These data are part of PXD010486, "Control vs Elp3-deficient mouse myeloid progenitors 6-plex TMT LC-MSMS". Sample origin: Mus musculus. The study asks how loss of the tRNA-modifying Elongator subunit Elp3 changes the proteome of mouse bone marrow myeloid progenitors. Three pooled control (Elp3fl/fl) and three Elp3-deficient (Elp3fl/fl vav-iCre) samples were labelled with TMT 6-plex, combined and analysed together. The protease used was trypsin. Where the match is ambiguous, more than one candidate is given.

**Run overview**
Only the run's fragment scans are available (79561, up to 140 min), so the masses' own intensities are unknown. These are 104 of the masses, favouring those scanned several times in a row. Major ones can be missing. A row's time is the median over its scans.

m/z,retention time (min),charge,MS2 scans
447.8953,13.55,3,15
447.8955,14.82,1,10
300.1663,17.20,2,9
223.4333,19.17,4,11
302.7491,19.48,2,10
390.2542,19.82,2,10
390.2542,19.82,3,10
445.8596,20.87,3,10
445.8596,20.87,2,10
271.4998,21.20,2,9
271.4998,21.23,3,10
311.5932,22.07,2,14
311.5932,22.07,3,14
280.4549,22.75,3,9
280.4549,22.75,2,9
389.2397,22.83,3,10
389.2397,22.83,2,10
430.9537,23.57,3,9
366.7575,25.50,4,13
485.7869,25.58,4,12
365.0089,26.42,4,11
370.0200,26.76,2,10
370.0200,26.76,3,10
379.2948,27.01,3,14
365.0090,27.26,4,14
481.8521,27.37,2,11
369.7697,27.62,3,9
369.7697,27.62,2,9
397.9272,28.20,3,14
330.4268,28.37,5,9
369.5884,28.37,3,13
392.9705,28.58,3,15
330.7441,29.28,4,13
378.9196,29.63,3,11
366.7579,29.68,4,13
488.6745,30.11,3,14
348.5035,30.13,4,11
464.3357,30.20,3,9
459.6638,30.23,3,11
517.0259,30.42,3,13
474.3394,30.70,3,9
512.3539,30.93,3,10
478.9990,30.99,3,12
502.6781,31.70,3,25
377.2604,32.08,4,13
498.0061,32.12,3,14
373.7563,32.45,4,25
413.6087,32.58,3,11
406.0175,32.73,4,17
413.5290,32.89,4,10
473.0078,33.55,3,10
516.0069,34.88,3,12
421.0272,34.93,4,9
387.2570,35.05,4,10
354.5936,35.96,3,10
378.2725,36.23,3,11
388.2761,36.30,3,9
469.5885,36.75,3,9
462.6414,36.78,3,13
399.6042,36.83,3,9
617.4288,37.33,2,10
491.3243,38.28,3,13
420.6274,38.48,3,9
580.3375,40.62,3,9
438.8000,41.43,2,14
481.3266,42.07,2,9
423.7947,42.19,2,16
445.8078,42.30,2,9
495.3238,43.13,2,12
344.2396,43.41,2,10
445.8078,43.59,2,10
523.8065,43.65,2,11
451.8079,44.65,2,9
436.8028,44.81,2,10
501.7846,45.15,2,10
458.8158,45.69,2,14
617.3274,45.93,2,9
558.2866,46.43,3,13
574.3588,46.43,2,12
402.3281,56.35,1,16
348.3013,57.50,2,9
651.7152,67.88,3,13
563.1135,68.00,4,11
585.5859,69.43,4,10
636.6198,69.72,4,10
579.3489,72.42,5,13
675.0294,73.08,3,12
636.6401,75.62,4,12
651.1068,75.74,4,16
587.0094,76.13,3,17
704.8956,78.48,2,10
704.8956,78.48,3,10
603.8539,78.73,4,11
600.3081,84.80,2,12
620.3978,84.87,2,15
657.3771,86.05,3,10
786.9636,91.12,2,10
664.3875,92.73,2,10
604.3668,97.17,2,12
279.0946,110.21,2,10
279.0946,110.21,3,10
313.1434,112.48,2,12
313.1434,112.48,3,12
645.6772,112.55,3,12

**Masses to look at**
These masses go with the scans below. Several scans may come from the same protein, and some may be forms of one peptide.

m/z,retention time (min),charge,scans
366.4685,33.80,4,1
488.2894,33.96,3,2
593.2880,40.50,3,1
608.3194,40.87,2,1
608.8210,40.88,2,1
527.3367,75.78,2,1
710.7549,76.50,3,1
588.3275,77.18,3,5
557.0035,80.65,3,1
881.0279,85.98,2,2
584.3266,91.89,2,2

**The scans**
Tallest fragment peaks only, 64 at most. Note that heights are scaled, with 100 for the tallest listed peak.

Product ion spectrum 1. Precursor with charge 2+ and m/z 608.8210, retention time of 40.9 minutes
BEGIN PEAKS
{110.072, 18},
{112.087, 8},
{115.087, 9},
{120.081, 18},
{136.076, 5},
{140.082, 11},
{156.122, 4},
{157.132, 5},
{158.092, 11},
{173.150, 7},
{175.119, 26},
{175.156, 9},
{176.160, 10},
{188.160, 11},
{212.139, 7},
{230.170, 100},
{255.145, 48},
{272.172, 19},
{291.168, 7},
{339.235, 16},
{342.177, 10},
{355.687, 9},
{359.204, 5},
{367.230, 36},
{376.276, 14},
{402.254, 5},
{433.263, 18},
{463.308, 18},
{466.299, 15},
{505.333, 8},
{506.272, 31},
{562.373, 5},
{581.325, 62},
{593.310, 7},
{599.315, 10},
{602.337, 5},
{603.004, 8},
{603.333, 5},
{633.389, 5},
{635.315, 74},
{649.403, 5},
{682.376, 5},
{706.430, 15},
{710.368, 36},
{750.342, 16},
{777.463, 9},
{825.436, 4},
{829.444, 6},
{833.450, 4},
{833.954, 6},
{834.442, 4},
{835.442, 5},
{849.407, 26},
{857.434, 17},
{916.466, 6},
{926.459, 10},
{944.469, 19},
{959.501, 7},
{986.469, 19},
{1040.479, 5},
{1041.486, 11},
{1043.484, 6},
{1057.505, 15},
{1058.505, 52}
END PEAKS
Peak annotations:
- y1+ +R, 175.119
- y2+ +P, 272.172
- y3+ +S, 359.204
- y4+ +F, 506.272
- y5+ +E, 635.315
- y6+ +D, 750.342
- y7+ +V, 849.407
- b1+ +[TMT6plex]-H, 367.230
- b2+ +V, 466.299
- b3+ +D, 581.325
- b4+ +E, 710.368
- b4++, 355.687
- b5+ +F, 857.434
- b6+ +S, 944.469
- y1-NH3+, 158.092
- y2-NH3+, 255.145
- y3-NH3+, 342.177
- b6-H2O+, 926.459
- a1+, 339.235
- a4+, 682.376
- a5+, 829.444
- precursor-H2O++, 599.315
- Imm-H, 110.072
- Imm-R-NH3, 112.087
- Imm-F, 120.081
- tag ion, 230.170
Peptide: [TMT6plex]-HVDEFSPR via the M+1 peak, 99%
Protein: DNA replication licensing factor MCM6 (Mcm6, P97311)

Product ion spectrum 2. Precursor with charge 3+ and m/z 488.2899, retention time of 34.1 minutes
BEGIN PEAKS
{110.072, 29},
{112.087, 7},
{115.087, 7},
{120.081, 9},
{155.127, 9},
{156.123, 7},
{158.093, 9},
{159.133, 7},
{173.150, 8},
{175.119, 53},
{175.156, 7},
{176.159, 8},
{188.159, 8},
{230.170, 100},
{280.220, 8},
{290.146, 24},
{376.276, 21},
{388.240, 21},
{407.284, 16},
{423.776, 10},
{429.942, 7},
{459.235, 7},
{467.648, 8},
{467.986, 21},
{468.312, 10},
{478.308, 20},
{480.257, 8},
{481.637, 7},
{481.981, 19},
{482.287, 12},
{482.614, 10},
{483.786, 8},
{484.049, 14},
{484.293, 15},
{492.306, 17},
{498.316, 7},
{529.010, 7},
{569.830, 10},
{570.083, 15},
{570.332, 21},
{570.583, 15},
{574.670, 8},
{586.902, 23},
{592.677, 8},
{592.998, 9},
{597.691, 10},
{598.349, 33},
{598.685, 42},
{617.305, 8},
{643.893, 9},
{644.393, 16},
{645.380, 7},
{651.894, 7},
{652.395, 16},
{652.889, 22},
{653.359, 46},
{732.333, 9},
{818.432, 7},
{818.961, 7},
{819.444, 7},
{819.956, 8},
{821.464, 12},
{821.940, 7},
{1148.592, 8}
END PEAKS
Peak annotations:
- y1+ +R, 175.119
- y4+ +FTG, 480.257
- b4++, 423.776
- b5++ +H, 492.306
- y1-NH3+, 158.093
- precursor-H2O+++, 482.287
- precursor-NH3+++, 482.614
- Imm-H, 110.072
- Imm-R-NH3, 112.087
- Imm-F, 120.081
- tag ion, 230.170
Peptide: [TMT6plex]-K[TMT6plex]SATHFTGR, 90%
Protein: NAD(P)H-hydrate epimerase (Naxe, Q8K4Z3)

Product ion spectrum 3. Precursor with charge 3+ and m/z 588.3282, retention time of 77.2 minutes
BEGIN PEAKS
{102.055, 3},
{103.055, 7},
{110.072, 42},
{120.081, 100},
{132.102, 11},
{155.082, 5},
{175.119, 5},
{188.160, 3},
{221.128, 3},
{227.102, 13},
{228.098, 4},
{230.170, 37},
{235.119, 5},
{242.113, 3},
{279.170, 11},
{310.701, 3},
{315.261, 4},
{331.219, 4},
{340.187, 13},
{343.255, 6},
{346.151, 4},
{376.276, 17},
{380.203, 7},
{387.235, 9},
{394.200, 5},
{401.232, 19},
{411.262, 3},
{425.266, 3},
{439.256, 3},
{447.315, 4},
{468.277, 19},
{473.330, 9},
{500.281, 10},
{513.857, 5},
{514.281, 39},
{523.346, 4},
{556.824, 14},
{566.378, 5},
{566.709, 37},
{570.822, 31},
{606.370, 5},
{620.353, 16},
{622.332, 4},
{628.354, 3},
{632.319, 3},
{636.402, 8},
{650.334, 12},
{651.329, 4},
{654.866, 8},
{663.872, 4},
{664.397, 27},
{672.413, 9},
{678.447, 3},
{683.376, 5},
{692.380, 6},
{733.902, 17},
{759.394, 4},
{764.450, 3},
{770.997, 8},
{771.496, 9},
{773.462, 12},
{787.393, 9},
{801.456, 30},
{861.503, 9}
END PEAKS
Peak annotations:
- y1+ +L, 132.102
- y2+ +F, 279.170
- b1+ +[TMT6plex]-T, 331.219
- b2+ +H, 468.277
- b4+ +PV, 664.397
- b5+ +H, 801.456
- b5++, 401.232
- b7++ +PE, 514.281
- b8++ +L, 570.822
- b9++ +V, 620.353
- b10++ +S, 663.872
- b11++ +G, 692.380
- b10-H2O++, 654.866
- b11-H2O++, 683.376
- b12-H2O++, 733.902
- a4+, 636.402
- a5+, 773.462
- int. PE, 227.102
- int. HP, 235.119
- int. PEL, 340.187
- int. PELV, 439.256
- Imm-E, 102.055
- Imm-H, 110.072
- Imm-F, 120.081
- tag ion, 230.170
Peptide: [TMT6plex]-THPVHPELVSGTFL, 99%
Protein: DNA replication licensing factor MCM6 (Mcm6, P97311)

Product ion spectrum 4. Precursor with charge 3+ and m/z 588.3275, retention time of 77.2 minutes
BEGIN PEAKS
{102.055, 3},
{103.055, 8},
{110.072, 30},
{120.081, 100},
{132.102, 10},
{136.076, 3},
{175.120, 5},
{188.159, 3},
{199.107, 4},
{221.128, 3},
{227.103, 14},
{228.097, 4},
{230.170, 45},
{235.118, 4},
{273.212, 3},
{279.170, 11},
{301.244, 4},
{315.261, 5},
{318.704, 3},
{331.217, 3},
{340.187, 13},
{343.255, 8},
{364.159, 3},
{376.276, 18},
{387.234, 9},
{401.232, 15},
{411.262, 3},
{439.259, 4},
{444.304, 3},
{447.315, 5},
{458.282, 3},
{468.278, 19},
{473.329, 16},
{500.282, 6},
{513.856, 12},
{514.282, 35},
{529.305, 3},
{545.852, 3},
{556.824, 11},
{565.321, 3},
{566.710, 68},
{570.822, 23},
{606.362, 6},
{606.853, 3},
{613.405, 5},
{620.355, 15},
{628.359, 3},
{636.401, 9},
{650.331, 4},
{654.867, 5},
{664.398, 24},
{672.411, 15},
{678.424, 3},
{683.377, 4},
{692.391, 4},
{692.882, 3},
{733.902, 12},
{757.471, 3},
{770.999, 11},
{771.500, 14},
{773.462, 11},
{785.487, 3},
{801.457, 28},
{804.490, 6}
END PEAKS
The same precursor as scan 3 and at about the same time. Recurring here: scan 3's b5+, b5++, b7++, b8++, b9++, b11++, y1+ and y2+.
Peak annotations:
- y1+ +L, 132.102
- y2+ +F, 279.170
- b1+ +[TMT6plex]-T, 331.217
- b2+ +H, 468.278
- b4+ +PV, 664.398
- b5+ +H, 801.457
- b5++, 401.232
- b7++ +PE, 514.282
- b8++ +L, 570.822
- b9++ +V, 620.355
- b11++ +SG, 692.391
- b10-H2O++, 654.867
- b11-H2O++, 683.377
- b12-H2O++, 733.902
- a4+, 636.401
- a5+, 773.462
- int. PE-CO, 199.107
- int. PE, 227.103
- int. HP, 235.118
- int. PEL, 340.187
- int. HPE, 364.159
- int. PELV, 439.259
- Imm-E, 102.055
- Imm-H, 110.072
- Imm-F, 120.081
- tag ion, 230.170
Peptide: [TMT6plex]-THPVHPELVSGTFL, 99%
Protein: DNA replication licensing factor MCM6 (Mcm6, P97311)

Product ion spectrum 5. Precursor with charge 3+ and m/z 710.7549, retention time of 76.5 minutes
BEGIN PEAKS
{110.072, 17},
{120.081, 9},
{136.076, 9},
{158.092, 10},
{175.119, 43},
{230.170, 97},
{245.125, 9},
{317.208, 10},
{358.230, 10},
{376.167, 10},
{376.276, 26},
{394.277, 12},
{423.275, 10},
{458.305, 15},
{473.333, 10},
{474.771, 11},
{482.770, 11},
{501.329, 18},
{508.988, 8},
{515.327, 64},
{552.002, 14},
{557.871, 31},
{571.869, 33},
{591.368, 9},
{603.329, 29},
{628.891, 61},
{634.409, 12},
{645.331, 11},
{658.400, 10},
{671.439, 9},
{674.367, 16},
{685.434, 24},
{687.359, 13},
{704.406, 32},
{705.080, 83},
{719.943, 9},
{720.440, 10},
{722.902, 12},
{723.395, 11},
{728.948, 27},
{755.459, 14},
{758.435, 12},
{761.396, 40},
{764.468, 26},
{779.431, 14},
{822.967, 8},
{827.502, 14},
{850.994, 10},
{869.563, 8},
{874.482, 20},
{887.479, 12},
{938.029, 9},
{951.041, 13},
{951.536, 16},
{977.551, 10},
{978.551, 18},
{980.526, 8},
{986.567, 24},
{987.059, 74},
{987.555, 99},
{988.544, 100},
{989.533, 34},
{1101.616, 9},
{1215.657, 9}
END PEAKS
Peak annotations:
- y1+ +R, 175.119
- y5+, 603.329
- y6+ +A, 674.367
- y7+ +S, 761.396
- y8+ +L, 874.482
- y10+ +IN, 1101.616
- y11+ +N, 1215.657
- y13++ +K[TMT6plex]Q, 850.994
- b3++ +[TMT6plex]-SLK[TMT6plex], 394.277
- b4++ +Q, 458.305
- b5++ +N, 515.327
- b6++ +I, 571.869
- b7++ +N, 628.891
- b8++ +L, 685.434
- b9++ +S, 728.948
- b10++ +A, 764.468
- y1-NH3+, 158.092
- y2-NH3+, 245.125
- y3-NH3+, 376.167
- b9-H2O++, 719.943
- b9-NH3++, 720.440
- b10-H2O++, 755.459
- precursor-NH3+++, 705.080
- tag ion, 230.170
Peptide: [TMT6plex]-SLK[TMT6plex]QNINLSAPIMSR, 99%
Protein: DNA replication licensing factor MCM6 (Mcm6, P97311)

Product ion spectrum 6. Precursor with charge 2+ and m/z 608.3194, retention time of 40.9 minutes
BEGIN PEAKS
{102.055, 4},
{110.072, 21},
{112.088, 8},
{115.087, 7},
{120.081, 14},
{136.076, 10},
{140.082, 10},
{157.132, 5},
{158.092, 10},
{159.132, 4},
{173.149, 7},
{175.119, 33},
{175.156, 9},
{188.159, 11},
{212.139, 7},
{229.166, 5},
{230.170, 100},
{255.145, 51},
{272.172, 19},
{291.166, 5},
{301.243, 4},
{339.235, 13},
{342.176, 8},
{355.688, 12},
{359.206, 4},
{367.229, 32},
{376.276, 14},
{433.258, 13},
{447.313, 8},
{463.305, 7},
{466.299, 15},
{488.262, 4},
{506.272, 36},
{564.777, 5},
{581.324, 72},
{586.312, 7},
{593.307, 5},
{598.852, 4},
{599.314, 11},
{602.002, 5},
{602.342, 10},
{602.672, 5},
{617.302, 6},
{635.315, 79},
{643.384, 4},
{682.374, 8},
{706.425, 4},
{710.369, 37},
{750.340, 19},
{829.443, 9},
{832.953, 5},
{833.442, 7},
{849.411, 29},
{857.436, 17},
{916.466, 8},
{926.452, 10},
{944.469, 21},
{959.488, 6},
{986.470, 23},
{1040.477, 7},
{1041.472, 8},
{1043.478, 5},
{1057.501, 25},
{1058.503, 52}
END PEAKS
Peak annotations:
- y1+ +R, 175.119
- y2+ +P, 272.172
- y3+ +S, 359.206
- y4+ +F, 506.272
- y5+ +E, 635.315
- y6+ +D, 750.340
- y7+ +V, 849.411
- b1+ +[TMT6plex]-H, 367.229
- b2+ +V, 466.299
- b3+ +D, 581.324
- b4+ +E, 710.369
- b4++, 355.688
- b5+ +F, 857.436
- b6+ +S, 944.469
- y1-NH3+, 158.092
- y2-NH3+, 255.145
- y3-NH3+, 342.176
- y4-H2O+, 488.262
- y5-H2O+, 617.302
- b6-H2O+, 926.452
- a1+, 339.235
- a4+, 682.374
- a5+, 829.443
- precursor-H2O++, 599.314
- Imm-E, 102.055
- Imm-H, 110.072
- Imm-R-NH3, 112.088
- Imm-F, 120.081
- tag ion, 230.170
Peptide: [TMT6plex]-HVDEFSPR, 99%
Protein: DNA replication licensing factor MCM6 (Mcm6, P97311)

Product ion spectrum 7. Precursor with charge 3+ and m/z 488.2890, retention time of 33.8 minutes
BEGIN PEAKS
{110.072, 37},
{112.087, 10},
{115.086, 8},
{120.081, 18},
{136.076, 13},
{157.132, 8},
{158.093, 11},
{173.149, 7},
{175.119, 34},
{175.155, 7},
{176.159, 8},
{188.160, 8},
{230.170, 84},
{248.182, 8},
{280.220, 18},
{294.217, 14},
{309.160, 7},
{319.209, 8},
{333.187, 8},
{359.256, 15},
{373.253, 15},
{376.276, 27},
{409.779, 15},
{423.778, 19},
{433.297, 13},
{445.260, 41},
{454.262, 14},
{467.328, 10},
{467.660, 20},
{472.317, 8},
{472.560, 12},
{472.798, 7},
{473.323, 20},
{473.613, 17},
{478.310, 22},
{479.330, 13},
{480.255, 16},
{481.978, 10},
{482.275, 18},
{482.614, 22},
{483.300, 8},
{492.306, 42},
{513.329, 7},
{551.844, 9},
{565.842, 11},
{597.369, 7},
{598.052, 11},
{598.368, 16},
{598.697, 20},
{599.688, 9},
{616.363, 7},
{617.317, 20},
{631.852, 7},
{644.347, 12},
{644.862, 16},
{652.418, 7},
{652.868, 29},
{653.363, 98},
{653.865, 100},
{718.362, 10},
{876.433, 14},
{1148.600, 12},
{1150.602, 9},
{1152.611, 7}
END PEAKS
The same precursor as scan 2 and at about the same time. The peaks in common include that scan's b4++, b5++, y1+ and y4+.
Peak annotations:
- y1+ +R, 175.119
- y3+ +TG, 333.187
- y4+ +F, 480.255
- y5+ +H, 617.317
- y5++, 309.160
- y6+ +T, 718.362
- y8+ +SA, 876.433
- b1++ +[TMT6plex]-K[TMT6plex], 294.217
- b3++ +SA, 373.253
- b4++ +T, 423.778
- b5++ +H, 492.306
- b6++ +F, 565.842
- b7++ +T, 616.363
- b8++ +G, 644.862
- y1-NH3+, 158.093
- b5-H2O++, 483.300
- precursor-NH3+++, 482.614
- Imm-H, 110.072
- Imm-R-NH3, 112.087
- Imm-F, 120.081
- tag ion, 230.170
Peptide: [TMT6plex]-K[TMT6plex]SATHFTGR, 99%
Protein: NAD(P)H-hydrate epimerase (Naxe, Q8K4Z3)

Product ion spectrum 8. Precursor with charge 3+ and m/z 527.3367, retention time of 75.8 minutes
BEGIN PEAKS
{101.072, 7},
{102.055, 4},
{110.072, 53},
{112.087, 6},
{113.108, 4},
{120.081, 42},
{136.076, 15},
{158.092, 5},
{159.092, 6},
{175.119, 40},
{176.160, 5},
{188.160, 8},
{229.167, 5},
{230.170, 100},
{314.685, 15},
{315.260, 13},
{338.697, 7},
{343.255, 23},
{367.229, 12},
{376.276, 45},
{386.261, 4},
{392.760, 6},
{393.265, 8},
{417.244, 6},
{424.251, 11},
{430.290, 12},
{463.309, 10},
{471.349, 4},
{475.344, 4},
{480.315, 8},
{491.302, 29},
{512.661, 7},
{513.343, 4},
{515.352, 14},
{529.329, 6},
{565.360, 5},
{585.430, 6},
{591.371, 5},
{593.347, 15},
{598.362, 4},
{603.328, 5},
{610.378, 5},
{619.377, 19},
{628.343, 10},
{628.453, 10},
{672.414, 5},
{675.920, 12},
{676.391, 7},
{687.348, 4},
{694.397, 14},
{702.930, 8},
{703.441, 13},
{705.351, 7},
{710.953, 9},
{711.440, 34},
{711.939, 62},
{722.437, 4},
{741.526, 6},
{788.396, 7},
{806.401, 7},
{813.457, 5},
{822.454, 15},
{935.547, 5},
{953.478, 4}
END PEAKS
Peak annotations:
- y1+ +R, 175.119
- y8++, 619.377
- b1+ +[TMT6plex]-L, 343.255
- b2+ +S, 430.290
- b3+ +Y, 593.347
- b4+ +T, 694.397
- b5+ +Q, 822.454
- b6+ +L, 935.547
- b8++ +LK[TMT6plex], 703.441
- y1-NH3+, 158.092
- y2-NH3+, 515.352
- y4-NH3+, 741.526
- y8-H2O++, 610.378
- b4-H2O+, 676.391
- a1+, 315.260
- a3+, 565.360
- Imm-Q, 101.072
- Imm-R-NH3, 112.087
- Imm-Y, 136.076
- tag ion, 230.170
Peptide: [TMT6plex]-LSYTQLLK[TMT6plex]R, 99%
Protein: Plectin (Plec, Q9QXS1)

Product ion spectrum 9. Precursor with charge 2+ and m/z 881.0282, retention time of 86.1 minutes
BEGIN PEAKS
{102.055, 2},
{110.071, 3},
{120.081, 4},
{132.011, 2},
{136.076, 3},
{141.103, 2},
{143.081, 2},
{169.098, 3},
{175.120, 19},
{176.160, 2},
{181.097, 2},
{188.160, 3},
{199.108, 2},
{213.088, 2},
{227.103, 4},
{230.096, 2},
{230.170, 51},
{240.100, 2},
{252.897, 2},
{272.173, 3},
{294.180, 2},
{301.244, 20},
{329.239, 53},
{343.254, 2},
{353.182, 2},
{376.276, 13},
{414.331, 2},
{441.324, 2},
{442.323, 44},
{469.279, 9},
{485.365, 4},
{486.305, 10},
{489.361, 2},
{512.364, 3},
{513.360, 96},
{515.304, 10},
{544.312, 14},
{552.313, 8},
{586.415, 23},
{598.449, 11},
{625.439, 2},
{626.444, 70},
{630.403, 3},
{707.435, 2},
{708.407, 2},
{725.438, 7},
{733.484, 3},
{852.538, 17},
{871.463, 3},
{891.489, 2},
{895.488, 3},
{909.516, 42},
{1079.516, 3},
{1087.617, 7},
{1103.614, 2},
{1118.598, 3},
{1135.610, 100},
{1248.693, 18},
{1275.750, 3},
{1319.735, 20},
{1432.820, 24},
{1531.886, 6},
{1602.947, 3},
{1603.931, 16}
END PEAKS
Peak annotations:
- y1+ +R, 175.120
- y4+ +PTL, 486.305
- y7+ +PAA, 725.438
- y9+ +PS, 909.516
- y11+ +PE, 1135.610
- y12+ +L, 1248.693
- y13+ +A, 1319.735
- y14+ +L, 1432.820
- b1+ +[TMT6plex]-V, 329.239
- b2+ +L, 442.323
- b3+ +A, 513.360
- b4+ +L, 626.444
- b6+ +PE, 852.538
- b11+, 1275.750
- y4-NH3+, 469.279
- y7-NH3+, 708.407
- a1+, 301.244
- a2+, 414.331
- a3+, 485.365
- a4+, 598.449
- int. PA-CO, 141.103
- int. AA, 143.081
- int. PA, 169.098
- int. PT-H2O, 181.097
- int. PT, 199.108
- int. PE, 227.103
- int. PSPA, 353.182
- Imm-E, 102.055
- tag ion, 230.170
Peptide: [TMT6plex]-VLALPEPSPAAPTLR, 99%
Protein: Plectin (Plec, Q9QXS1)

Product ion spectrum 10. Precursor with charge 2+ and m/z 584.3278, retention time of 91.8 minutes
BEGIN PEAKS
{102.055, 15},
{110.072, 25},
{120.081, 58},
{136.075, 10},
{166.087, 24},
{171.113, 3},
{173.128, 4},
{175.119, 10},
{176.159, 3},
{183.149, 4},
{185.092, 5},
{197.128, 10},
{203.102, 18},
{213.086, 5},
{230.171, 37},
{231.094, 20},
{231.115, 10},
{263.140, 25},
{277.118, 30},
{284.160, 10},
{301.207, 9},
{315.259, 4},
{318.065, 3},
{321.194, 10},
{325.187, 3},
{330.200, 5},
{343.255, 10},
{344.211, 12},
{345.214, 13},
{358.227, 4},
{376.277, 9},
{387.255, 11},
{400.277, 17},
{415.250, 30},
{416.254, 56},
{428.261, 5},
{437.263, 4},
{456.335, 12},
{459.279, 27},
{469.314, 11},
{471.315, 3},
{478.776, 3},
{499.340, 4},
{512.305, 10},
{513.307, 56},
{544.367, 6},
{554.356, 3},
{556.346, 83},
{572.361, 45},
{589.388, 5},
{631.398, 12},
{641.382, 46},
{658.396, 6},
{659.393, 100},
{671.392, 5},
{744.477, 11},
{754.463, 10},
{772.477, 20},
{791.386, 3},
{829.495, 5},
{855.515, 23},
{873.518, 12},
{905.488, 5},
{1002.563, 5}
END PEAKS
Peak annotations:
- y1+ +F, 166.087
- b1+ +[TMT6plex]-A, 301.207
- b2+ +G, 358.227
- b3+ +T, 459.279
- b4+ +L, 572.361
- b5+ +S, 659.393
- b6+ +I, 772.477
- b7+ +T, 873.518
- b8+ +E, 1002.563
- y2-H2O+, 277.118
- b4-H2O+, 554.356
- b5-H2O+, 641.382
- b6-H2O+, 754.463
- b7-H2O+, 855.515
- a4+, 544.367
- a5+, 631.398
- a6+, 744.477
- Imm-E, 102.055
- Imm-F, 120.081
- tag ion, 230.171
Peptide: [TMT6plex]-AGTLSITEF, 99%
Protein: Plectin (Plec, Q9QXS1)

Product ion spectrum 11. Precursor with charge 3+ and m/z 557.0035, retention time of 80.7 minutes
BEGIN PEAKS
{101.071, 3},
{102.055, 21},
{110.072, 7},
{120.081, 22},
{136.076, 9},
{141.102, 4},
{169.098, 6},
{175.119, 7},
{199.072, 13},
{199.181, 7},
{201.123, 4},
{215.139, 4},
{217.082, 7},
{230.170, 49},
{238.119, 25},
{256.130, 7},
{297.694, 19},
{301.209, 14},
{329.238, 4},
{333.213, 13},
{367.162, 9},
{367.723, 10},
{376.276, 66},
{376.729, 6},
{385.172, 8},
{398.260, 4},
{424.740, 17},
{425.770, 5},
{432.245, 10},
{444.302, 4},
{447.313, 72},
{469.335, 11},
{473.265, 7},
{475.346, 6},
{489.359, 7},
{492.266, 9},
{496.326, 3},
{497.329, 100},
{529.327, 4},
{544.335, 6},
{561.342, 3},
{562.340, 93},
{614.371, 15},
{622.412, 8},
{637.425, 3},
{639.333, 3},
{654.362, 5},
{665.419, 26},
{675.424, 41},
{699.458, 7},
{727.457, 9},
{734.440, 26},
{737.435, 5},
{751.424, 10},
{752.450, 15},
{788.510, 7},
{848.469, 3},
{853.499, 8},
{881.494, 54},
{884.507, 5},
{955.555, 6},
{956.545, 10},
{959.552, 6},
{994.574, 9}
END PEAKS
Peak annotations:
- y1+ +K[TMT6plex], 376.276
- y2+ +A, 447.313
- y3+ +D, 562.340
- y4+ +L, 675.424
- y5+ +L, 788.510
- b1+ +[TMT6plex]-A, 301.209
- b2+ +P, 398.260
- b3+ +V, 497.329
- b5+ +PA, 665.419
- b6+ +S, 752.450
- b7+ +E, 881.494
- b8+ +L, 994.574
- y3-H2O+, 544.335
- b6-H2O+, 734.440
- a3+, 469.335
- a5+, 637.425
- a7+, 853.499
- int. PA-CO, 141.102
- int. PA, 169.098
- int. SE-H2O, 199.072
- int. SE, 217.082
- int. PAS-H2O, 238.119
- int. PAS, 256.130
- int. PASE, 385.172
- Imm-E, 102.055
- tag ion, 230.170
Peptide: [TMT6plex]-APVPASELLDAK[TMT6plex], 99%
Protein: Plectin (Plec, Q9QXS1)

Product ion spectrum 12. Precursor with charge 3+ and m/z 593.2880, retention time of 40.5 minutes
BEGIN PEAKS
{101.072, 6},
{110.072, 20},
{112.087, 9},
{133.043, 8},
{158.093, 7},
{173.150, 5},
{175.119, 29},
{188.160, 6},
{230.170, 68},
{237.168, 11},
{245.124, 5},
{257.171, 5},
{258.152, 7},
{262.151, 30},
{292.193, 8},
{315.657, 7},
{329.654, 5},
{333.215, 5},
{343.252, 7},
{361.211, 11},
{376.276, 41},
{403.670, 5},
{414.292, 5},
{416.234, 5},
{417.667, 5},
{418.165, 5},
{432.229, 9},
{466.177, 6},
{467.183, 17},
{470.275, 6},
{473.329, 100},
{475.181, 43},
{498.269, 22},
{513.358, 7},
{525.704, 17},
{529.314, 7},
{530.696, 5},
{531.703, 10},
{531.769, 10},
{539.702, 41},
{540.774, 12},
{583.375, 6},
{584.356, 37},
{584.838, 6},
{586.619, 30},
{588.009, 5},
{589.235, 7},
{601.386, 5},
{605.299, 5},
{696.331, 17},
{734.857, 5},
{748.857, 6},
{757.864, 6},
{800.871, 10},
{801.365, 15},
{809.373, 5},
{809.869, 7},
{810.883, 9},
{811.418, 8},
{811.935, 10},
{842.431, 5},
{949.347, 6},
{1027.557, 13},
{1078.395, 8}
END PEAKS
Peak annotations:
- y1+ +K[TMT6plex], 376.276
- y2+ +P, 473.329
- y2++, 237.168
- y3+ +Q, 601.386
- b4++, 417.667
- b5+ +D, 949.347
- b5++, 475.181
- b6+ +E, 1078.395
- b6++, 539.702
- b7++ +V, 589.235
- y3-H2O+, 583.375
- y3-NH3+, 584.356
- b5-H2O++, 466.177
- b6-H2O++, 530.696
- Imm-Q, 101.072
- Imm-H, 110.072
- Imm-C(cam), 133.043
- tag ion, 230.170
Peptide: [TMT6plex]-M[Oxidation]HC[Carbamidomethyl]C[Carbamidomethyl]DEVQPK[TMT6plex], 95%
Protein: DNA replication licensing factor MCM6 (Mcm6, P97311)

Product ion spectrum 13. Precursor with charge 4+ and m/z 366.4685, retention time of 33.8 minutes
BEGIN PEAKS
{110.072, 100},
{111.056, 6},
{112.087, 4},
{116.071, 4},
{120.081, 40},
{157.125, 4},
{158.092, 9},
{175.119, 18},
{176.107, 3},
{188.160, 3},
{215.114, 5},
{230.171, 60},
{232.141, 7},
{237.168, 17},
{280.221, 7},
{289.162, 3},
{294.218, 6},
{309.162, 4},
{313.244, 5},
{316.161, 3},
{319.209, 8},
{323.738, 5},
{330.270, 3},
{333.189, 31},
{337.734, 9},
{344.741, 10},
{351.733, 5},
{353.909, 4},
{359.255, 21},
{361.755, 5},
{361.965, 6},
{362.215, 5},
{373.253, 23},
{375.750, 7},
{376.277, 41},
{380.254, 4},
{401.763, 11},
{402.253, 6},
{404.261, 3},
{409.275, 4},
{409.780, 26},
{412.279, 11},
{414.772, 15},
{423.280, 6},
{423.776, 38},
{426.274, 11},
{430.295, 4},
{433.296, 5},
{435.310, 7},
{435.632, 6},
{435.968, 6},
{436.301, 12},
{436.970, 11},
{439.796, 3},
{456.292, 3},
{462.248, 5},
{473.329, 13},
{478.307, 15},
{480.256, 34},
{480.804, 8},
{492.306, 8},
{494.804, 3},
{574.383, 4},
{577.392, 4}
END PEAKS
The same neutral mass as scan 7, in a different charge state and at about the same time. The peaks in common include that scan's b1++, b3++, b4++, b5++, y1+, y3+, y4+ and y5++.
Peak annotations:
- y1+ +R, 175.119
- y2+ +G, 232.141
- y3+ +T, 333.189
- y4+ +F, 480.256
- y5++ +H, 309.162
- b1++ +[TMT6plex]-K[TMT6plex], 294.218
- b2++ +S, 337.734
- b3++ +A, 373.253
- b4++ +T, 423.776
- b5++ +H, 492.306
- y1-NH3+, 158.092
- y2-NH3+, 215.114
- y3-NH3+, 316.161
- y4-H2O+, 462.248
- b4-H2O++, 414.772
- precursor-H2O++++, 361.965
- precursor-NH3++++, 362.215
- Imm-H, 110.072
- Imm-R-NH3, 112.087
- Imm-F, 120.081
- tag ion, 230.171
Peptide: [TMT6plex]-K[TMT6plex]SATHFTGR, 99%
Protein: NAD(P)H-hydrate epimerase (Naxe, Q8K4Z3)

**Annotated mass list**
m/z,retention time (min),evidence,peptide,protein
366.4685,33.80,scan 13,[TMT6plex]-K[TMT6plex]SATHFTGR,Naxe
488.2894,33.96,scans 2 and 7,[TMT6plex]-K[TMT6plex]SATHFTGR,Naxe
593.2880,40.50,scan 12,[TMT6plex]-M[Oxidation]HC[Carbamidomethyl]C[Carbamidomethyl]DEVQPK[TMT6plex],Mcm6
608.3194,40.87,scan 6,[TMT6plex]-HVDEFSPR,Mcm6
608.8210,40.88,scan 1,[TMT6plex]-HVDEFSPR via the M+1 peak,Mcm6
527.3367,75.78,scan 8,[TMT6plex]-LSYTQLLK[TMT6plex]R,Plec
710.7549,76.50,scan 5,[TMT6plex]-SLK[TMT6plex]QNINLSAPIMSR,Mcm6
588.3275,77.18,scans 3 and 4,[TMT6plex]-THPVHPELVSGTFL,Mcm6
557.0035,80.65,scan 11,[TMT6plex]-APVPASELLDAK[TMT6plex],Plec
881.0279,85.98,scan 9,[TMT6plex]-VLALPEPSPAAPTLR,Plec
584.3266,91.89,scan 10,[TMT6plex]-AGTLSITEF,Plec

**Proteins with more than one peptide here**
- Scans 1, 3, 4, 5, 6 and 12: 4 peptides of DNA replication licensing factor MCM6 (Mcm6, P97311). These scans cover residues 144-157, 408-415, 515-529 and 634-643 of its 821 residues.
- Scans 8, 9, 10 and 11: 4 peptides of Plectin (Plec, Q9QXS1). These scans cover residues 1195-1209, 3454-3465, 3999-4007 and 4368-4376 of its 4691 residues.